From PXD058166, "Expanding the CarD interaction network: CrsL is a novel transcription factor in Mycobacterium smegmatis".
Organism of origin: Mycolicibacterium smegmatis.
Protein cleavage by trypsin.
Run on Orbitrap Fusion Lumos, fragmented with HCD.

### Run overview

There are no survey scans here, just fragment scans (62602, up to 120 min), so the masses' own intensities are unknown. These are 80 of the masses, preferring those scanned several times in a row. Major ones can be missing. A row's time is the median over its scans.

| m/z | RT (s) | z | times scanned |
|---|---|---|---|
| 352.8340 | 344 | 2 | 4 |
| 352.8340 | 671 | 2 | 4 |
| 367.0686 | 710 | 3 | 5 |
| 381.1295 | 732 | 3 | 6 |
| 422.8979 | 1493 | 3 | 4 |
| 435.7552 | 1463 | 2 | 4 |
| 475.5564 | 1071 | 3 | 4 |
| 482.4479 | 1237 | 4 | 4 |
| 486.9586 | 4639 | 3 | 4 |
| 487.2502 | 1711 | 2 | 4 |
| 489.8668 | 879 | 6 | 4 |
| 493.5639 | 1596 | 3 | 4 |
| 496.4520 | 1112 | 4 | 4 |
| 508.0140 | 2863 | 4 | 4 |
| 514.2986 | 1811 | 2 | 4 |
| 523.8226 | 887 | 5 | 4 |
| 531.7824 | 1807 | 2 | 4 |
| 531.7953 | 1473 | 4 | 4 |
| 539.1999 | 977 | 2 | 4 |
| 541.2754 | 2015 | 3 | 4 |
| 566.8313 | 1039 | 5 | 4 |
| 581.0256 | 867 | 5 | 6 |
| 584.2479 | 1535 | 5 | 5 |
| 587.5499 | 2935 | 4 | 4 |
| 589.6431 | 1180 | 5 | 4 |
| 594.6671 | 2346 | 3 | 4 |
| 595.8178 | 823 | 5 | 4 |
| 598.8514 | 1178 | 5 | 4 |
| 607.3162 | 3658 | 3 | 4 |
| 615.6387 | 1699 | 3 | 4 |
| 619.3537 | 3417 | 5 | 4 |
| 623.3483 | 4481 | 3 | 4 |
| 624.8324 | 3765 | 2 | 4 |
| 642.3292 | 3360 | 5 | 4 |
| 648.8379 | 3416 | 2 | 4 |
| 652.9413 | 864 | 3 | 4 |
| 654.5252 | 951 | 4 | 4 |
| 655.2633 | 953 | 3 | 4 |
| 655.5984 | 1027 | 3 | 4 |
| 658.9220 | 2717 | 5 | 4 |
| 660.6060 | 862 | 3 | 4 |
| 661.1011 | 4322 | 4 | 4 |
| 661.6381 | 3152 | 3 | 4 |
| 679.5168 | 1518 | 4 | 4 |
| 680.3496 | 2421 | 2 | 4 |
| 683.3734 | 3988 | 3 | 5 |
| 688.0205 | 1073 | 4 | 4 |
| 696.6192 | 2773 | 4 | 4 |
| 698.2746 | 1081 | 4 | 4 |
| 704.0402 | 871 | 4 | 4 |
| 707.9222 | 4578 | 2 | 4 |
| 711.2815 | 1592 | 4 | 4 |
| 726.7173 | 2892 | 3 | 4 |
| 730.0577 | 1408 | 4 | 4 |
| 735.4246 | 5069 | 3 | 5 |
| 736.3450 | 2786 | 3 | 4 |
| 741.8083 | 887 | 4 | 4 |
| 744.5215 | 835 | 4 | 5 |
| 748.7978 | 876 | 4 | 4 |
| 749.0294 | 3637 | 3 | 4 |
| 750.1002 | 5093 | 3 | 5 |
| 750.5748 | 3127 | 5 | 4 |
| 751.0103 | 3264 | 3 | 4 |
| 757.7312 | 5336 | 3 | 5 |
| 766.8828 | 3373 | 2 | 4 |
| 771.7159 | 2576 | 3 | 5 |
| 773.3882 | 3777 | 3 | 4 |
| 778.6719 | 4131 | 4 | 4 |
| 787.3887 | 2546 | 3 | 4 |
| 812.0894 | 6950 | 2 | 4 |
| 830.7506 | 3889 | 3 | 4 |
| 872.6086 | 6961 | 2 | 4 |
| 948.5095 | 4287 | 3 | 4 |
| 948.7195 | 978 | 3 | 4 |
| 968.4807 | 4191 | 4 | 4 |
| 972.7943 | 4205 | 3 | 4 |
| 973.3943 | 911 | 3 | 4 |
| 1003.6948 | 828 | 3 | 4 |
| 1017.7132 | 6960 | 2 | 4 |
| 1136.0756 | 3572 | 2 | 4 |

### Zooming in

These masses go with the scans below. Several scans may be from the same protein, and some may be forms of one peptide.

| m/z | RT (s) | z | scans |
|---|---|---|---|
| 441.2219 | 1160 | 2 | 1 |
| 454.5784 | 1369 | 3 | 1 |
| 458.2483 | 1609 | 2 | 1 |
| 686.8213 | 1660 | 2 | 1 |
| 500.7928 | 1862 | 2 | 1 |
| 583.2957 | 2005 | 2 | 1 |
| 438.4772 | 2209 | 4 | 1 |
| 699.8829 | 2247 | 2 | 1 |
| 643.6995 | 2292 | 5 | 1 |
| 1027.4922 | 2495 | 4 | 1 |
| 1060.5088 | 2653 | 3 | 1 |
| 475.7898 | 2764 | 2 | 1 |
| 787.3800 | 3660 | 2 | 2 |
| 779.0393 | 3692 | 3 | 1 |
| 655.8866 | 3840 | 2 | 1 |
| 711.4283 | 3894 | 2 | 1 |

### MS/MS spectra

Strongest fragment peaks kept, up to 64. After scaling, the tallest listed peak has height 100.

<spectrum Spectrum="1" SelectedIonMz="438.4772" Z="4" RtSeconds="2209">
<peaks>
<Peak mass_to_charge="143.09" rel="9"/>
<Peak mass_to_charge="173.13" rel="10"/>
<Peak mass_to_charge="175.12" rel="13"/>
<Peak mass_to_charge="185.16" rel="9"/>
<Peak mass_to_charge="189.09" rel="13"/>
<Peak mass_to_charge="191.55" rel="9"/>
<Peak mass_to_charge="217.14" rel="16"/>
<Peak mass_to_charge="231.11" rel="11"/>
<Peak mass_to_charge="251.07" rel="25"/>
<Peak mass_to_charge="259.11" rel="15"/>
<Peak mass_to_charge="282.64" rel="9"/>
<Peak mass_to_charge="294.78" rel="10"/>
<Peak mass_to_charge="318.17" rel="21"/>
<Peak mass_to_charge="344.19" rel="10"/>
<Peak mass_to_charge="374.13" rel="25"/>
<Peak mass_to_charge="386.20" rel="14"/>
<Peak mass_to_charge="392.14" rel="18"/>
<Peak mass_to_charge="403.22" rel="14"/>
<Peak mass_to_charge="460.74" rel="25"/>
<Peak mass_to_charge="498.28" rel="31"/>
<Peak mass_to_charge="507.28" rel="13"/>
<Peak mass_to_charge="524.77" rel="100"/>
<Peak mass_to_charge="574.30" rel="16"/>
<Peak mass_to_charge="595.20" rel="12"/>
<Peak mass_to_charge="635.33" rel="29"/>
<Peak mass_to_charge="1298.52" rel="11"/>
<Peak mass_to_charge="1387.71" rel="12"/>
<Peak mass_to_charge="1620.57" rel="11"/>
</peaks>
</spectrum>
Matches: {"EFDLVVGADGLHSHVR": 0.99}
From: Monooxygenase (MSMEG_1980, A0QTV6)
What each peak is: y10^2 = 524.77 | y4 = 498.28 | y5 = 635.33 | b3-18 = 374.13 | y8^2 = 460.74 | y5^2 = 318.17 | b3 = 392.14 | y11^2 = 574.30 | b2-18 = 259.11 | y7^2 = 403.22 | y1 = 175.12

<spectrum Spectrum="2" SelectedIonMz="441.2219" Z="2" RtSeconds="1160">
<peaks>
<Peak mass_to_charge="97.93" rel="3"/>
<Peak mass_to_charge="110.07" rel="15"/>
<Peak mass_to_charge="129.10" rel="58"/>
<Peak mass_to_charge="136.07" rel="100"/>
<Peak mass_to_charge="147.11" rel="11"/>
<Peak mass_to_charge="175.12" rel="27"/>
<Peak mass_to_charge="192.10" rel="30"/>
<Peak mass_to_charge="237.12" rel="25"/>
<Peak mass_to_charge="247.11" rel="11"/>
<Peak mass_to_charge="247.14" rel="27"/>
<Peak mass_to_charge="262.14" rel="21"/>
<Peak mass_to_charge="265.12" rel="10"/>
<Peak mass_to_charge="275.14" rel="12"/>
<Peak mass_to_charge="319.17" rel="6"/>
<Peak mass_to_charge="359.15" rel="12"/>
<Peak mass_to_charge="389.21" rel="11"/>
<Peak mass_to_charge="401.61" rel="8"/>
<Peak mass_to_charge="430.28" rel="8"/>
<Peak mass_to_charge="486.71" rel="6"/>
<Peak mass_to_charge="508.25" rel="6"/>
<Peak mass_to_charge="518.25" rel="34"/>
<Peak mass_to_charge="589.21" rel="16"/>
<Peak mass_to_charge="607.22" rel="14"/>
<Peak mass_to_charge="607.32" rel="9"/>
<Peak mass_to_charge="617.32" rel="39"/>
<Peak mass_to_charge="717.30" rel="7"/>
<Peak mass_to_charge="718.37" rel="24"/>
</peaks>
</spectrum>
Matches: {"YTVEVDR": 0.98}
From: VWA containing CoxE-like protein (MSMEG_6240, A0R5M1)
What each peak is: imm(Y) = 136.07 | y5 = 617.32 | y4 = 518.25 | y1 = 175.12 | a2 = 237.12 | y6 = 718.37 | b2-18 = 247.11 | y3 = 389.21 | b2 = 265.12

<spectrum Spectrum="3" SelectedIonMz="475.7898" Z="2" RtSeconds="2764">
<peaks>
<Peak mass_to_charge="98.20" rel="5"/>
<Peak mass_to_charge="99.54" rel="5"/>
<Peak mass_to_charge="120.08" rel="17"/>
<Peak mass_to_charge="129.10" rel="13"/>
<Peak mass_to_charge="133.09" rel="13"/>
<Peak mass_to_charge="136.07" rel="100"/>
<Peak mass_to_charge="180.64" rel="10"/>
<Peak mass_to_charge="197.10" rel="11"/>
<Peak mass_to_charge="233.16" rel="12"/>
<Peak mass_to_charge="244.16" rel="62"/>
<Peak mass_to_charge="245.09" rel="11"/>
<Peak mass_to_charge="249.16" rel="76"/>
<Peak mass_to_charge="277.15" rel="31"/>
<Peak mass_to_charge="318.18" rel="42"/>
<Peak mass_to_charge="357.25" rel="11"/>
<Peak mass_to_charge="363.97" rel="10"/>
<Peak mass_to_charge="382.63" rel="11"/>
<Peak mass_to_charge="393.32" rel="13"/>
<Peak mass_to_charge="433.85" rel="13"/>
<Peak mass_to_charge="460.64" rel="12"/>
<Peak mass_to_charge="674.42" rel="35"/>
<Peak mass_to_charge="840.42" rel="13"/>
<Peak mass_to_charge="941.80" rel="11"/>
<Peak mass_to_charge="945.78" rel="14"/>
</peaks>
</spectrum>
Matches: {"YLAVFIPK": 0.90}
From: Monooxygenase (MSMEG_1980, A0QTV6)
What each peak is: imm(Y) = 136.07 | a2 = 249.16 | y2 = 244.16 | int. AVF = 318.18 | y6 = 674.42 | b2 = 277.15 | imm(F) = 120.08 | y1-18 = 129.10 | y3 = 357.25

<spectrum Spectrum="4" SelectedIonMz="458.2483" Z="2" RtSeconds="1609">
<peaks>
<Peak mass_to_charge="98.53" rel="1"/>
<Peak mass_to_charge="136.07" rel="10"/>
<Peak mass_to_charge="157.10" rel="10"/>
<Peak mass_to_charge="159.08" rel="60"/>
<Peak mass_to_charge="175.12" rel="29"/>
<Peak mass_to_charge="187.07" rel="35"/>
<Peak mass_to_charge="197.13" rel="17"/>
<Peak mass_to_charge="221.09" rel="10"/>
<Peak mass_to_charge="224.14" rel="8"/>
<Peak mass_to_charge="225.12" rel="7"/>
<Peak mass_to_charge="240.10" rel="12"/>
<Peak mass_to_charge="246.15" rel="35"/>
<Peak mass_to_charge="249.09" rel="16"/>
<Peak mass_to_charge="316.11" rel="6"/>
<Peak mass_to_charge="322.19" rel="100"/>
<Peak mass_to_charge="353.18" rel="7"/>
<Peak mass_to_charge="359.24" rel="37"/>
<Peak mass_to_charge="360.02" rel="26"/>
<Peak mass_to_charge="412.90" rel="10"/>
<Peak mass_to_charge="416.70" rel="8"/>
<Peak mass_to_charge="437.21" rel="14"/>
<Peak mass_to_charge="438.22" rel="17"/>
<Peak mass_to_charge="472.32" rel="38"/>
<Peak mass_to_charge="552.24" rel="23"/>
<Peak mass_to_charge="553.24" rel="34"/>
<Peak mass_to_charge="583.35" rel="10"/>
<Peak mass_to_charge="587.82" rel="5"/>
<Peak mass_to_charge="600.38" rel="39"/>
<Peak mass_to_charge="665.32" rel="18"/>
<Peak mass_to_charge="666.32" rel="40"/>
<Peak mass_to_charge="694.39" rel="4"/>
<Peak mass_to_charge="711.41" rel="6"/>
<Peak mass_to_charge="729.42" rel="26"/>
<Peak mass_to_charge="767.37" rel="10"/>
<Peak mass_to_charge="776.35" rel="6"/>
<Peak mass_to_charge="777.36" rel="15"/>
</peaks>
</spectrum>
Matches: {"DAEQLIAR": 0.98}
From: VWA containing CoxE-like protein (MSMEG_6240, A0R5M1)
What each peak is: a2 = 159.08 | y5 = 600.38 | y4 = 472.32 | y3 = 359.24 | y2 = 246.15 | b2 = 187.07 | y1 = 175.12 | y6 = 729.42 | y5-17 = 583.35 | b3 = 316.11 | y6-18 = 711.41

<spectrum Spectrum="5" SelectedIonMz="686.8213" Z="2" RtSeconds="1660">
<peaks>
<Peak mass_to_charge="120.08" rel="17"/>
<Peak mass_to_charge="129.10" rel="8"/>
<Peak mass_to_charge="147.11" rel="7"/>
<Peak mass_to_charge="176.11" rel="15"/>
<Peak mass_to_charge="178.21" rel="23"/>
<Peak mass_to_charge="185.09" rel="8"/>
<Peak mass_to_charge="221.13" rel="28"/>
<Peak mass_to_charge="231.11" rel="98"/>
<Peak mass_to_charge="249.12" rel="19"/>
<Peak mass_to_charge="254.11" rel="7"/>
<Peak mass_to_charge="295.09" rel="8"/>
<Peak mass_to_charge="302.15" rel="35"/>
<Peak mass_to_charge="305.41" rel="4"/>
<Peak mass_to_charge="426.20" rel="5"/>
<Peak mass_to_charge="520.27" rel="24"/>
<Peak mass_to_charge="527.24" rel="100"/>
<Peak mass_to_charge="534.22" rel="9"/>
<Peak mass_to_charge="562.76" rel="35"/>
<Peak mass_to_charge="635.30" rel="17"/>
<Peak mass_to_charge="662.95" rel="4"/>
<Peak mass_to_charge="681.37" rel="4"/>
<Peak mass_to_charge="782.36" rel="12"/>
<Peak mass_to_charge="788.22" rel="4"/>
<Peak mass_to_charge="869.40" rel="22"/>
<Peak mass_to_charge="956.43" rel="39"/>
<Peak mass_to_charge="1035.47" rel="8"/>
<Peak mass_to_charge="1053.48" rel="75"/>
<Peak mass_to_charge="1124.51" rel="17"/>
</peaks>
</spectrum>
Matches: {"FTAPSSFDGSTQK": 0.99}
From: DUF4878 domain-containing protein (MSMEI_0737, I7FWX6)
What each peak is: y10^2 = 527.24 | b2-18 = 231.11 | y10 = 1053.48 | y9 = 956.43 | b3-18 = 302.15 | y11^2 = 562.76 | a2 = 221.13 | y5 = 520.27 | y8 = 869.40 | b2 = 249.12 | y11 = 1124.51 | y6 = 635.30 | imm(F) = 120.08 | y7 = 782.36 | int. PSSFD = 534.22 | int. PS = 185.09 | y1-18 = 129.10 | y10-18 = 1035.47 | y1 = 147.11 | y8-18^2 = 426.20

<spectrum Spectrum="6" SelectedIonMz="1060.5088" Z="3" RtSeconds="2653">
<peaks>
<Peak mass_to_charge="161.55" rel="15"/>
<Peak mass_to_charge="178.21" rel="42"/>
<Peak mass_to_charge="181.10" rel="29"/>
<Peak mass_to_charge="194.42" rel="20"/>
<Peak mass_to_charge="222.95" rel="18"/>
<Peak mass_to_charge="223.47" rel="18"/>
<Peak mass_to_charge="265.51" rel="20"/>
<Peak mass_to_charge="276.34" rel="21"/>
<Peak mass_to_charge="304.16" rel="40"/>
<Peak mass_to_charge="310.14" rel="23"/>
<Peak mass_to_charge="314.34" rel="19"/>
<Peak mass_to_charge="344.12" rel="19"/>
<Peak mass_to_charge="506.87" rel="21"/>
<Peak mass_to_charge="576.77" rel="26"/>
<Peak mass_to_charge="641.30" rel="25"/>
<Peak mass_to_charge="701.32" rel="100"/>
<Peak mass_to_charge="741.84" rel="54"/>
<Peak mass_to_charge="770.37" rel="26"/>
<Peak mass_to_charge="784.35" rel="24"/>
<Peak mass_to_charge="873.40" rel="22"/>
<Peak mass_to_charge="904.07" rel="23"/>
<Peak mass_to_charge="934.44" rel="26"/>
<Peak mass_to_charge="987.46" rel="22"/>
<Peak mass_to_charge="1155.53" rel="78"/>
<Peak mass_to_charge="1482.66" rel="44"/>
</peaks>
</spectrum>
Matches: {"VTLSSEHEPATEVFGLPTEPGQATPQGDER": 0.60}
From: DUF4878 domain-containing protein (MSMEI_0737, I7FWX6), if the peptide is right
What each peak is: y6 = 701.32 | y11 = 1155.53 | y14^2 = 741.84 | y14 = 1482.66 | y2 = 304.16 | b11^2 = 576.77 | b12^2 = 641.30 | y7-18 = 784.35 | y8 = 873.40

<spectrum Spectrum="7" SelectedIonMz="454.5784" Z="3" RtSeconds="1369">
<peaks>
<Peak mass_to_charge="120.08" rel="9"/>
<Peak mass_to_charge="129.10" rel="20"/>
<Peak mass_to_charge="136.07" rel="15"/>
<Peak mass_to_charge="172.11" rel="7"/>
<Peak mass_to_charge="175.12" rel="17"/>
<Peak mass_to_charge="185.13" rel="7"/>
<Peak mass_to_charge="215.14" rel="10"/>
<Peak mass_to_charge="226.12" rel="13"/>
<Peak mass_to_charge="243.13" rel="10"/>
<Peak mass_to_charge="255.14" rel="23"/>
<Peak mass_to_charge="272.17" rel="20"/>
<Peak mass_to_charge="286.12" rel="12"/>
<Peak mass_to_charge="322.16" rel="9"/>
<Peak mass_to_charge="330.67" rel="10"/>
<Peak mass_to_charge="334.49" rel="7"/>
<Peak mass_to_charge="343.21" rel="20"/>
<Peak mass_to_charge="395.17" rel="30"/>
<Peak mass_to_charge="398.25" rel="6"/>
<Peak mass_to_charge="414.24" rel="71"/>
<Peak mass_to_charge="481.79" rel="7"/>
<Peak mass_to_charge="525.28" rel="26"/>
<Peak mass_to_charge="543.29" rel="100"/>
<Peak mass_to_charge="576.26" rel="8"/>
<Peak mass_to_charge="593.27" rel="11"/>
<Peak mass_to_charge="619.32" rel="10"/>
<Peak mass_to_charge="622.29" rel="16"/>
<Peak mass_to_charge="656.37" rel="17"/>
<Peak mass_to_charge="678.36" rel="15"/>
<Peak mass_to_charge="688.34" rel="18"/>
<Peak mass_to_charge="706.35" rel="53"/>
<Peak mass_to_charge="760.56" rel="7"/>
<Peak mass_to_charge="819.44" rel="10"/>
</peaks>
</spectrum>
Matches: {"AGHEPTLIEAAPR": 0.99}
From: Monooxygenase (MSMEG_1980, A0QTV6)
What each peak is: y5 = 543.29 | y4 = 414.24 | b7 = 706.35 | b4 = 395.17 | y5-18 = 525.28 | y2-17 = 255.14 | y2 = 272.17 | y3 = 343.21 | b7-18 = 688.34 | y6 = 656.37 | y1 = 175.12 | a7 = 678.36 | b6 = 593.27 | int. IE = 243.13 | b8 = 819.44 | int. TL = 215.14 | y3^2 = 172.11

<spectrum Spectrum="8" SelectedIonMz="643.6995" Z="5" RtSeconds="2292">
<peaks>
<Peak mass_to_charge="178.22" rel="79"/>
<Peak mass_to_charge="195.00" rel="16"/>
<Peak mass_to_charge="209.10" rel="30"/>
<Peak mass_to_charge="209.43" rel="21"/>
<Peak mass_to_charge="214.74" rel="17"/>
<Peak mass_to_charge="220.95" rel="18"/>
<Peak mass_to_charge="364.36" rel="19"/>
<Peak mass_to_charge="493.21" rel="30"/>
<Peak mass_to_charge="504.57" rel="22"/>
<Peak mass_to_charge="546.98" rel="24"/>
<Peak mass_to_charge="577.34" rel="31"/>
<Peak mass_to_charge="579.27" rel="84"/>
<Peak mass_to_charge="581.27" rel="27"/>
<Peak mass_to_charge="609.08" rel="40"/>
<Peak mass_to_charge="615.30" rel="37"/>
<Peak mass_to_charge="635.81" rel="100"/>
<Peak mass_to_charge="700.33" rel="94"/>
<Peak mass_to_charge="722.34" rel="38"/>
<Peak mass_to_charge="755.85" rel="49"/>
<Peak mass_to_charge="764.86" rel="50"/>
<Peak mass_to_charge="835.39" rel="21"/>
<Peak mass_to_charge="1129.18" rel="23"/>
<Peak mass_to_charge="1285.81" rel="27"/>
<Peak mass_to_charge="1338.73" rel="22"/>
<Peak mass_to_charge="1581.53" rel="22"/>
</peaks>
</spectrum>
Matches: {"AHTGSGLPDHLEIDEDQEIGRYAEYNER": 0.60}
From: VWA containing CoxE-like protein (MSMEG_6240, A0R5M1), if the peptide is right
What each peak is: y10^2 = 635.81 | y11^2 = 700.33 | y9^2 = 579.27 | y12-17^2 = 755.85 | b14^2 = 722.34 | b2 = 209.10 | y4 = 581.27

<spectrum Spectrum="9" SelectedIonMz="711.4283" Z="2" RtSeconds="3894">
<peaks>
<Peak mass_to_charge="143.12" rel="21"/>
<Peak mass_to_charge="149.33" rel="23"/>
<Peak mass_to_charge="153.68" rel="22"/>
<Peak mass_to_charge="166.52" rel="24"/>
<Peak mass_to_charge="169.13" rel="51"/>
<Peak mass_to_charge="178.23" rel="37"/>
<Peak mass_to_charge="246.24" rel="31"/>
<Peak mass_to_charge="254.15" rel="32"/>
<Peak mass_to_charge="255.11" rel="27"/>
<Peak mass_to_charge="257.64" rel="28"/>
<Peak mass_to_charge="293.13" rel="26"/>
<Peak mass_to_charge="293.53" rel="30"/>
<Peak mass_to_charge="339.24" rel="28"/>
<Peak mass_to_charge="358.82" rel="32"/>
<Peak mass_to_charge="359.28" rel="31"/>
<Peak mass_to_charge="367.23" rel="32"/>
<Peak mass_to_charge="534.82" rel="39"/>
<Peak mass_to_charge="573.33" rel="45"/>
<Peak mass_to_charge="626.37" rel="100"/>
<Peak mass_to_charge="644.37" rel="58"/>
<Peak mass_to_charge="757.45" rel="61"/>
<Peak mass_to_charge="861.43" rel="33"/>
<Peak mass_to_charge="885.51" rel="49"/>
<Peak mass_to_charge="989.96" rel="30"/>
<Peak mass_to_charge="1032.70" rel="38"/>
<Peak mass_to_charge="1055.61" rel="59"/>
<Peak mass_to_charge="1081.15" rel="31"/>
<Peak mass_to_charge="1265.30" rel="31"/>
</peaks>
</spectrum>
Matches: {"AVPVGLQLAGDLLR": 0.90}
From: Nuclear transport factor 2 (MSMEI_3597, I7FF11)
What each peak is: y12^2 = 626.37 | y7 = 757.45 | y10 = 1055.61 | y6 = 644.37 | y8 = 885.51 | y5 = 573.33 | int. PVG = 254.15 | b4 = 367.23 | a4 = 339.24 | a2 = 143.12

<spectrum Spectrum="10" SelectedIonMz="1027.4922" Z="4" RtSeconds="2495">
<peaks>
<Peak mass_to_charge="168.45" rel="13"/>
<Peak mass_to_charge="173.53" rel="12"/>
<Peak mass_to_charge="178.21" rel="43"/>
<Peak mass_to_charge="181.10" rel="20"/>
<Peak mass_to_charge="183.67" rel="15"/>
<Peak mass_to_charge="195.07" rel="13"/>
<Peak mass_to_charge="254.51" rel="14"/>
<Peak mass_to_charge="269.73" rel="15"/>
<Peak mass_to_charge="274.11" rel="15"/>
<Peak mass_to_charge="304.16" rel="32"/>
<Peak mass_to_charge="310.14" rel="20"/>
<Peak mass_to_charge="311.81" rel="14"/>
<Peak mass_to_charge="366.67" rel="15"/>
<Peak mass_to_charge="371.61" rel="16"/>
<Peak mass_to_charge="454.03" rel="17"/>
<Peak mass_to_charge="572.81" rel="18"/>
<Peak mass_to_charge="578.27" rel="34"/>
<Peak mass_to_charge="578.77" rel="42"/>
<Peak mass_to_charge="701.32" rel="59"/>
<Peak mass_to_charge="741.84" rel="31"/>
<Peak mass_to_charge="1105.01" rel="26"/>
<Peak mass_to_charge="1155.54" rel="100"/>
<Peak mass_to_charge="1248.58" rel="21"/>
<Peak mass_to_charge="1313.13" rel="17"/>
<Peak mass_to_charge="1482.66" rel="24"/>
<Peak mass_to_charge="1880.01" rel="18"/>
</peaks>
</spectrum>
Matches: {"QSADAPTEKVTLSSEHEPATEVFGLPTEPGQATPQGDER": 0.60}
From: DUF4878 domain-containing protein (MSMEI_0737, I7FWX6), if the peptide is right
What each peak is: y11 = 1155.54 | y6 = 701.32 | y11^2 iso1 = 578.77 | y11^2 = 578.27 | y2 = 304.16 | y14^2 = 741.84 | b21^2 = 1105.01 | y14 = 1482.66 | b25^2 = 1313.13

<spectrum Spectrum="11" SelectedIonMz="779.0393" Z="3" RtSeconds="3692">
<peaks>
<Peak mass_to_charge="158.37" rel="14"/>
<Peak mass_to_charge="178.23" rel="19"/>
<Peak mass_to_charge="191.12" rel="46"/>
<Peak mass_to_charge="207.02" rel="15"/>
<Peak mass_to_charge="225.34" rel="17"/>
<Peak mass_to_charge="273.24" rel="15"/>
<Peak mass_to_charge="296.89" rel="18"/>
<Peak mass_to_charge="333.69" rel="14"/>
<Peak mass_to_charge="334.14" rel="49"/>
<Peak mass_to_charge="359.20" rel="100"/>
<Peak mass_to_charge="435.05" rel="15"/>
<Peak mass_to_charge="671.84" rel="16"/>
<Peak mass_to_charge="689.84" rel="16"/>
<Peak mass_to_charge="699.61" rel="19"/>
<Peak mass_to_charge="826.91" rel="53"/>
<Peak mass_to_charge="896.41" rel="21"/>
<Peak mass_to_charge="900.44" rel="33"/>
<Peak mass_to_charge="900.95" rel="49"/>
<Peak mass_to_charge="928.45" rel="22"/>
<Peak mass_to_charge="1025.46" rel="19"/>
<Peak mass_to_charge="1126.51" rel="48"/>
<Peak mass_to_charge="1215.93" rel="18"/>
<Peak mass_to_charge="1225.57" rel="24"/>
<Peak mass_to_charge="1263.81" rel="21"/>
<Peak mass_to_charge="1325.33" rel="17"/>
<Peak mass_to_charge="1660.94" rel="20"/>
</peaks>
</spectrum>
Matches: {"AFDAMFGVASIVTEHDVADPSR": 0.90}
From: VWA containing CoxE-like protein (MSMEG_6240, A0R5M1)
What each peak is: y3 = 359.20 | y16^2 = 826.91 | y17^2 iso1 = 900.95 | b3 = 334.14 | y10 = 1126.51 | a2 = 191.12 | y17^2 = 900.44 | y11 = 1225.57 | y8 = 896.41 | y9 = 1025.46

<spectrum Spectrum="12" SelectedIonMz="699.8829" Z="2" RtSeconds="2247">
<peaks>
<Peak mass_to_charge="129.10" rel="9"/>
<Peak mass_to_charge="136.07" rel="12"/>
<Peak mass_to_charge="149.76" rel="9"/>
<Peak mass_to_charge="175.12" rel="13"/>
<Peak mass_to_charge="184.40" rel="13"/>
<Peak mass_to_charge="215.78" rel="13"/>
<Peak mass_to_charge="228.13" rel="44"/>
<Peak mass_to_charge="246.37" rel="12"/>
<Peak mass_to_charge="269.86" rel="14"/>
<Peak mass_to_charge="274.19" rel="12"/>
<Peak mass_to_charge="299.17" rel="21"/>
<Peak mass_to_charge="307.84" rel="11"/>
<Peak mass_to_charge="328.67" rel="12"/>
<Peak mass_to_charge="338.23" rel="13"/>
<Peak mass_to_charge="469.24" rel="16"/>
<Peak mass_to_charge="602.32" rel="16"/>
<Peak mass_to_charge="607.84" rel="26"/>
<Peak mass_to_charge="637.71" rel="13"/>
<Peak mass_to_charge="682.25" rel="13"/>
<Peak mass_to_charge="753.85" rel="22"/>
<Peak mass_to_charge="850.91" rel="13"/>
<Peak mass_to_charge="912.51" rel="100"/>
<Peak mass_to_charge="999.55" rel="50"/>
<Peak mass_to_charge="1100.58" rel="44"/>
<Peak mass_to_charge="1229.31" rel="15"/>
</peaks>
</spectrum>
Matches: {"AGVATSPAEVIEVR": 0.90}
From: VWA containing CoxE-like protein (MSMEG_6240, A0R5M1)
What each peak is: y8 = 912.51 | y9 = 999.55 | y10 = 1100.58 | b3 = 228.13 | b4 = 299.17 | b6-18 = 469.24 | y1 = 175.12 | y2 = 274.19

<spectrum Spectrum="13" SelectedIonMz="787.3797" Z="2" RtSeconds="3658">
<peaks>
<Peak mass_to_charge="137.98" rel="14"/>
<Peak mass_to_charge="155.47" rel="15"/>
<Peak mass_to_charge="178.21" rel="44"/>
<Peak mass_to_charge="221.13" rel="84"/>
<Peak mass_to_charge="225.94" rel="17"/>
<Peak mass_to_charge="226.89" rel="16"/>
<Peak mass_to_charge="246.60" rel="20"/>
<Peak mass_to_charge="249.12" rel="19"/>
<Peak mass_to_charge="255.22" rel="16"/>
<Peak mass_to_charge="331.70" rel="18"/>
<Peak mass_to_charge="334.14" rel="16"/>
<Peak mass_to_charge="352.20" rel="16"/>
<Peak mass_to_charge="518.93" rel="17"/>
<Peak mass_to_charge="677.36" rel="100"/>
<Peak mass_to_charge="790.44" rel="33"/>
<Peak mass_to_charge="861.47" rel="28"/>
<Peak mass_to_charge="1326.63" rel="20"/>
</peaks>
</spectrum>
Matches: {"TFSDDFALPEYRL": 0.90}
From: Monooxygenase (MSMEG_1980, A0QTV6)
What each peak is: y5 = 677.36 | a2 = 221.13 | y6 = 790.44 | y7 = 861.47 | b2 = 249.12 | int. DFA = 334.14

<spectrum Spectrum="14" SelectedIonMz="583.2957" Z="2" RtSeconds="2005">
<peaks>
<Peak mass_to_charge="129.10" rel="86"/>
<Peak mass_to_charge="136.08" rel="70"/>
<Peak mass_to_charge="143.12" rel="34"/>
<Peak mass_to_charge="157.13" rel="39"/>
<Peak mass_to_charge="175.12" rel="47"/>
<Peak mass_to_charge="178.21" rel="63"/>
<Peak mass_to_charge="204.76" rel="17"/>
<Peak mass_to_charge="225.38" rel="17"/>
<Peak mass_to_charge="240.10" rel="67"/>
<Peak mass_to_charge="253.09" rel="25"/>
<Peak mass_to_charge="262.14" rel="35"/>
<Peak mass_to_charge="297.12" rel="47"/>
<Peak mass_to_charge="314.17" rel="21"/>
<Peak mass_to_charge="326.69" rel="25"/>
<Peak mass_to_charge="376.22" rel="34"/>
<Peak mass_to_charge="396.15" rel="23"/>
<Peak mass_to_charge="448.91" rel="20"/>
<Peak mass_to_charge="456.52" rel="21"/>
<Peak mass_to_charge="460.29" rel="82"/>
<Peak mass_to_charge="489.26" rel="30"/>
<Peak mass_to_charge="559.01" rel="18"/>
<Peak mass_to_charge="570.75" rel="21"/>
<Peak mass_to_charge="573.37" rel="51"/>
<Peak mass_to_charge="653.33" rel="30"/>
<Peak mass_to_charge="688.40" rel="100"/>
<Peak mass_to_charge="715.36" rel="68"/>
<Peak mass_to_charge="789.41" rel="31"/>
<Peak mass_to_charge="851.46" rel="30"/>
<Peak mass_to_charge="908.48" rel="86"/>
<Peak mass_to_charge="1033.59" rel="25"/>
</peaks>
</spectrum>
Matches: {"EQGYDITAIR": 0.99}
From: Monooxygenase (MSMEG_1980, A0QTV6)
What each peak is: y6 = 688.40 | y8 = 908.48 | y4 = 460.29 | imm(Y) = 136.08 | b2-18 = 240.10 | y5 = 573.37 | y1 = 175.12 | b3-18 = 297.12 | y7 = 851.46

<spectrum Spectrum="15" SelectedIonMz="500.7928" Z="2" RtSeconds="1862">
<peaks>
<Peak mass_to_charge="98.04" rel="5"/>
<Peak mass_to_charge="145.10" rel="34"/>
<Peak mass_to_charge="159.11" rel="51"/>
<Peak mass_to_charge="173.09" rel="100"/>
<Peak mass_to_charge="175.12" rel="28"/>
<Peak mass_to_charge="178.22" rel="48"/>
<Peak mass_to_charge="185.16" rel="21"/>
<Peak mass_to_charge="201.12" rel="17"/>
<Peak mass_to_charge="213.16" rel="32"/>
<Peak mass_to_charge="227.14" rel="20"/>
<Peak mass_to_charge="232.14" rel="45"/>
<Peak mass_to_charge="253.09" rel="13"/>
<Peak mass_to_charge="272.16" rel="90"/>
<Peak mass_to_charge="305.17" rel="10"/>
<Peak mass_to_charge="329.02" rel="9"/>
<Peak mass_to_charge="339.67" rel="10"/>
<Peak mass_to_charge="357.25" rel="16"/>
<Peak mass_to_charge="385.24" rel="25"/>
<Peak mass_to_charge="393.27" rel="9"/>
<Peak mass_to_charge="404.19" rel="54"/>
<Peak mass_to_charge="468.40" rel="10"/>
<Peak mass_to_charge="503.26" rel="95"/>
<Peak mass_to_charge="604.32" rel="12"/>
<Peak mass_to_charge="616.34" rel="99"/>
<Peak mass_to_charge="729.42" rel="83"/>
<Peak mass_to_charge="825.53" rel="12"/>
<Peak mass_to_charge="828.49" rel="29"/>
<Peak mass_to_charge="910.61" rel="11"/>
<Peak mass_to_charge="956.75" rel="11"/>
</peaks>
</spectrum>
Matches: {"TAVLIVGDGR": 0.99}
From: VWA containing CoxE-like protein (MSMEG_6240, A0R5M1)
What each peak is: b2 = 173.09 | y6 = 616.34 | y5 = 503.26 | b3 = 272.16 | y7 = 729.42 | y4 = 404.19 | y2 = 232.14 | a2 = 145.10 | int. VL = 213.16 | y8 = 828.49 | y1 = 175.12 | b4 = 385.24 | int. VL-28 = 185.16 | a4 = 357.25

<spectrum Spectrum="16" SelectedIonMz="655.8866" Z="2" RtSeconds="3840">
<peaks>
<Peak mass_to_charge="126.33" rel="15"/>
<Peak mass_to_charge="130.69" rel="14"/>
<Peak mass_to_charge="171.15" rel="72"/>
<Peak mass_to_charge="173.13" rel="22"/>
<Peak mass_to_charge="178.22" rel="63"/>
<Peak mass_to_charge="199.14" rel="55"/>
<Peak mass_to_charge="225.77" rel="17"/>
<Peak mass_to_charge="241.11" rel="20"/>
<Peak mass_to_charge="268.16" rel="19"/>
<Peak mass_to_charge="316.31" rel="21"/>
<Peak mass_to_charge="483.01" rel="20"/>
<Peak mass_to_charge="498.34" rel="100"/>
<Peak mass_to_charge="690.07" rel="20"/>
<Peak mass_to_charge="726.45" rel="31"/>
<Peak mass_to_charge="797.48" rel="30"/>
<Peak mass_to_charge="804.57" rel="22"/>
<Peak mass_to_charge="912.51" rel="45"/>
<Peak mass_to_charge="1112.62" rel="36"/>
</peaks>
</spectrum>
Matches: {"VVSLDALDPLLR": 0.90}
From: Integrase SAM-like N-terminal domain-containing protein (MSMEG_6656, A0R6S6)
What each peak is: y4 = 498.34 | a2 = 171.15 | b2 = 199.14 | y8 = 912.51 | y10 = 1112.62 | y6 = 726.45 | y7 = 797.48 | b3-18 = 268.16

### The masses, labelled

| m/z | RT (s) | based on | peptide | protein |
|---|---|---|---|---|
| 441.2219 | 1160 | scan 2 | YTVEVDR | VWA containing CoxE-like protein (A0R5M1) |
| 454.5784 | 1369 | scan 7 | AGHEPTLIEAAPR | Monooxygenase (A0QTV6) |
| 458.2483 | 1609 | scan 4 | DAEQLIAR | VWA containing CoxE-like protein (A0R5M1) |
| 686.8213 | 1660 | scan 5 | FTAPSSFDGSTQK | DUF4878 domain-containing protein (I7FWX6) |
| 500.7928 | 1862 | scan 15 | TAVLIVGDGR | VWA containing CoxE-like protein (A0R5M1) |
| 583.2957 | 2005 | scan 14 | EQGYDITAIR | Monooxygenase (A0QTV6) |
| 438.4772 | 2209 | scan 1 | EFDLVVGADGLHSHVR | Monooxygenase (A0QTV6) |
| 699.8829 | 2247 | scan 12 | AGVATSPAEVIEVR | VWA containing CoxE-like protein (A0R5M1) |
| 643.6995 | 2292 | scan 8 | AHTGSGLPDHLEIDEDQEIGRYAEYNER (uncertain) | VWA containing CoxE-like protein (A0R5M1), if the peptide is right |
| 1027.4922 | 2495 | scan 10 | QSADAPTEKVTLSSEHEPATEVFGLPTEPGQATPQGDER (uncertain) | DUF4878 domain-containing protein (I7FWX6), if the peptide is right |
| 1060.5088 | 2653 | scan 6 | VTLSSEHEPATEVFGLPTEPGQATPQGDER (uncertain) | DUF4878 domain-containing protein (I7FWX6), if the peptide is right |
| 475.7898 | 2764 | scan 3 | YLAVFIPK | Monooxygenase (A0QTV6) |
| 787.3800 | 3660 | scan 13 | TFSDDFALPEYRL | Monooxygenase (A0QTV6) |
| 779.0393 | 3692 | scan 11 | AFDAMFGVASIVTEHDVADPSR | VWA containing CoxE-like protein (A0R5M1) |
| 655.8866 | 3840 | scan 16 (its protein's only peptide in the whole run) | VVSLDALDPLLR | Integrase SAM-like N-terminal domain-containing protein (A0R6S6) (rests on one peptide) |
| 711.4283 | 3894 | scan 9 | AVPVGLQLAGDLLR | Nuclear transport factor 2 (I7FF11) |

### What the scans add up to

- Scans 1, 3, 7, 13 and 14: 5 peptides of Monooxygenase (MSMEG_1980, A0QTV6). These scans cover residues 22-34, 63-72, 146-161, 344-351 and 379-391 of its 391 residues.
- Scans 2, 4, 11, 12 and 15: 5 peptides of VWA containing CoxE-like protein (MSMEG_6240, A0R5M1). These scans cover residues 21-34, 69-90, 168-174, 418-427 and 481-488 of its 497 residues. Scan 8 may belong here too.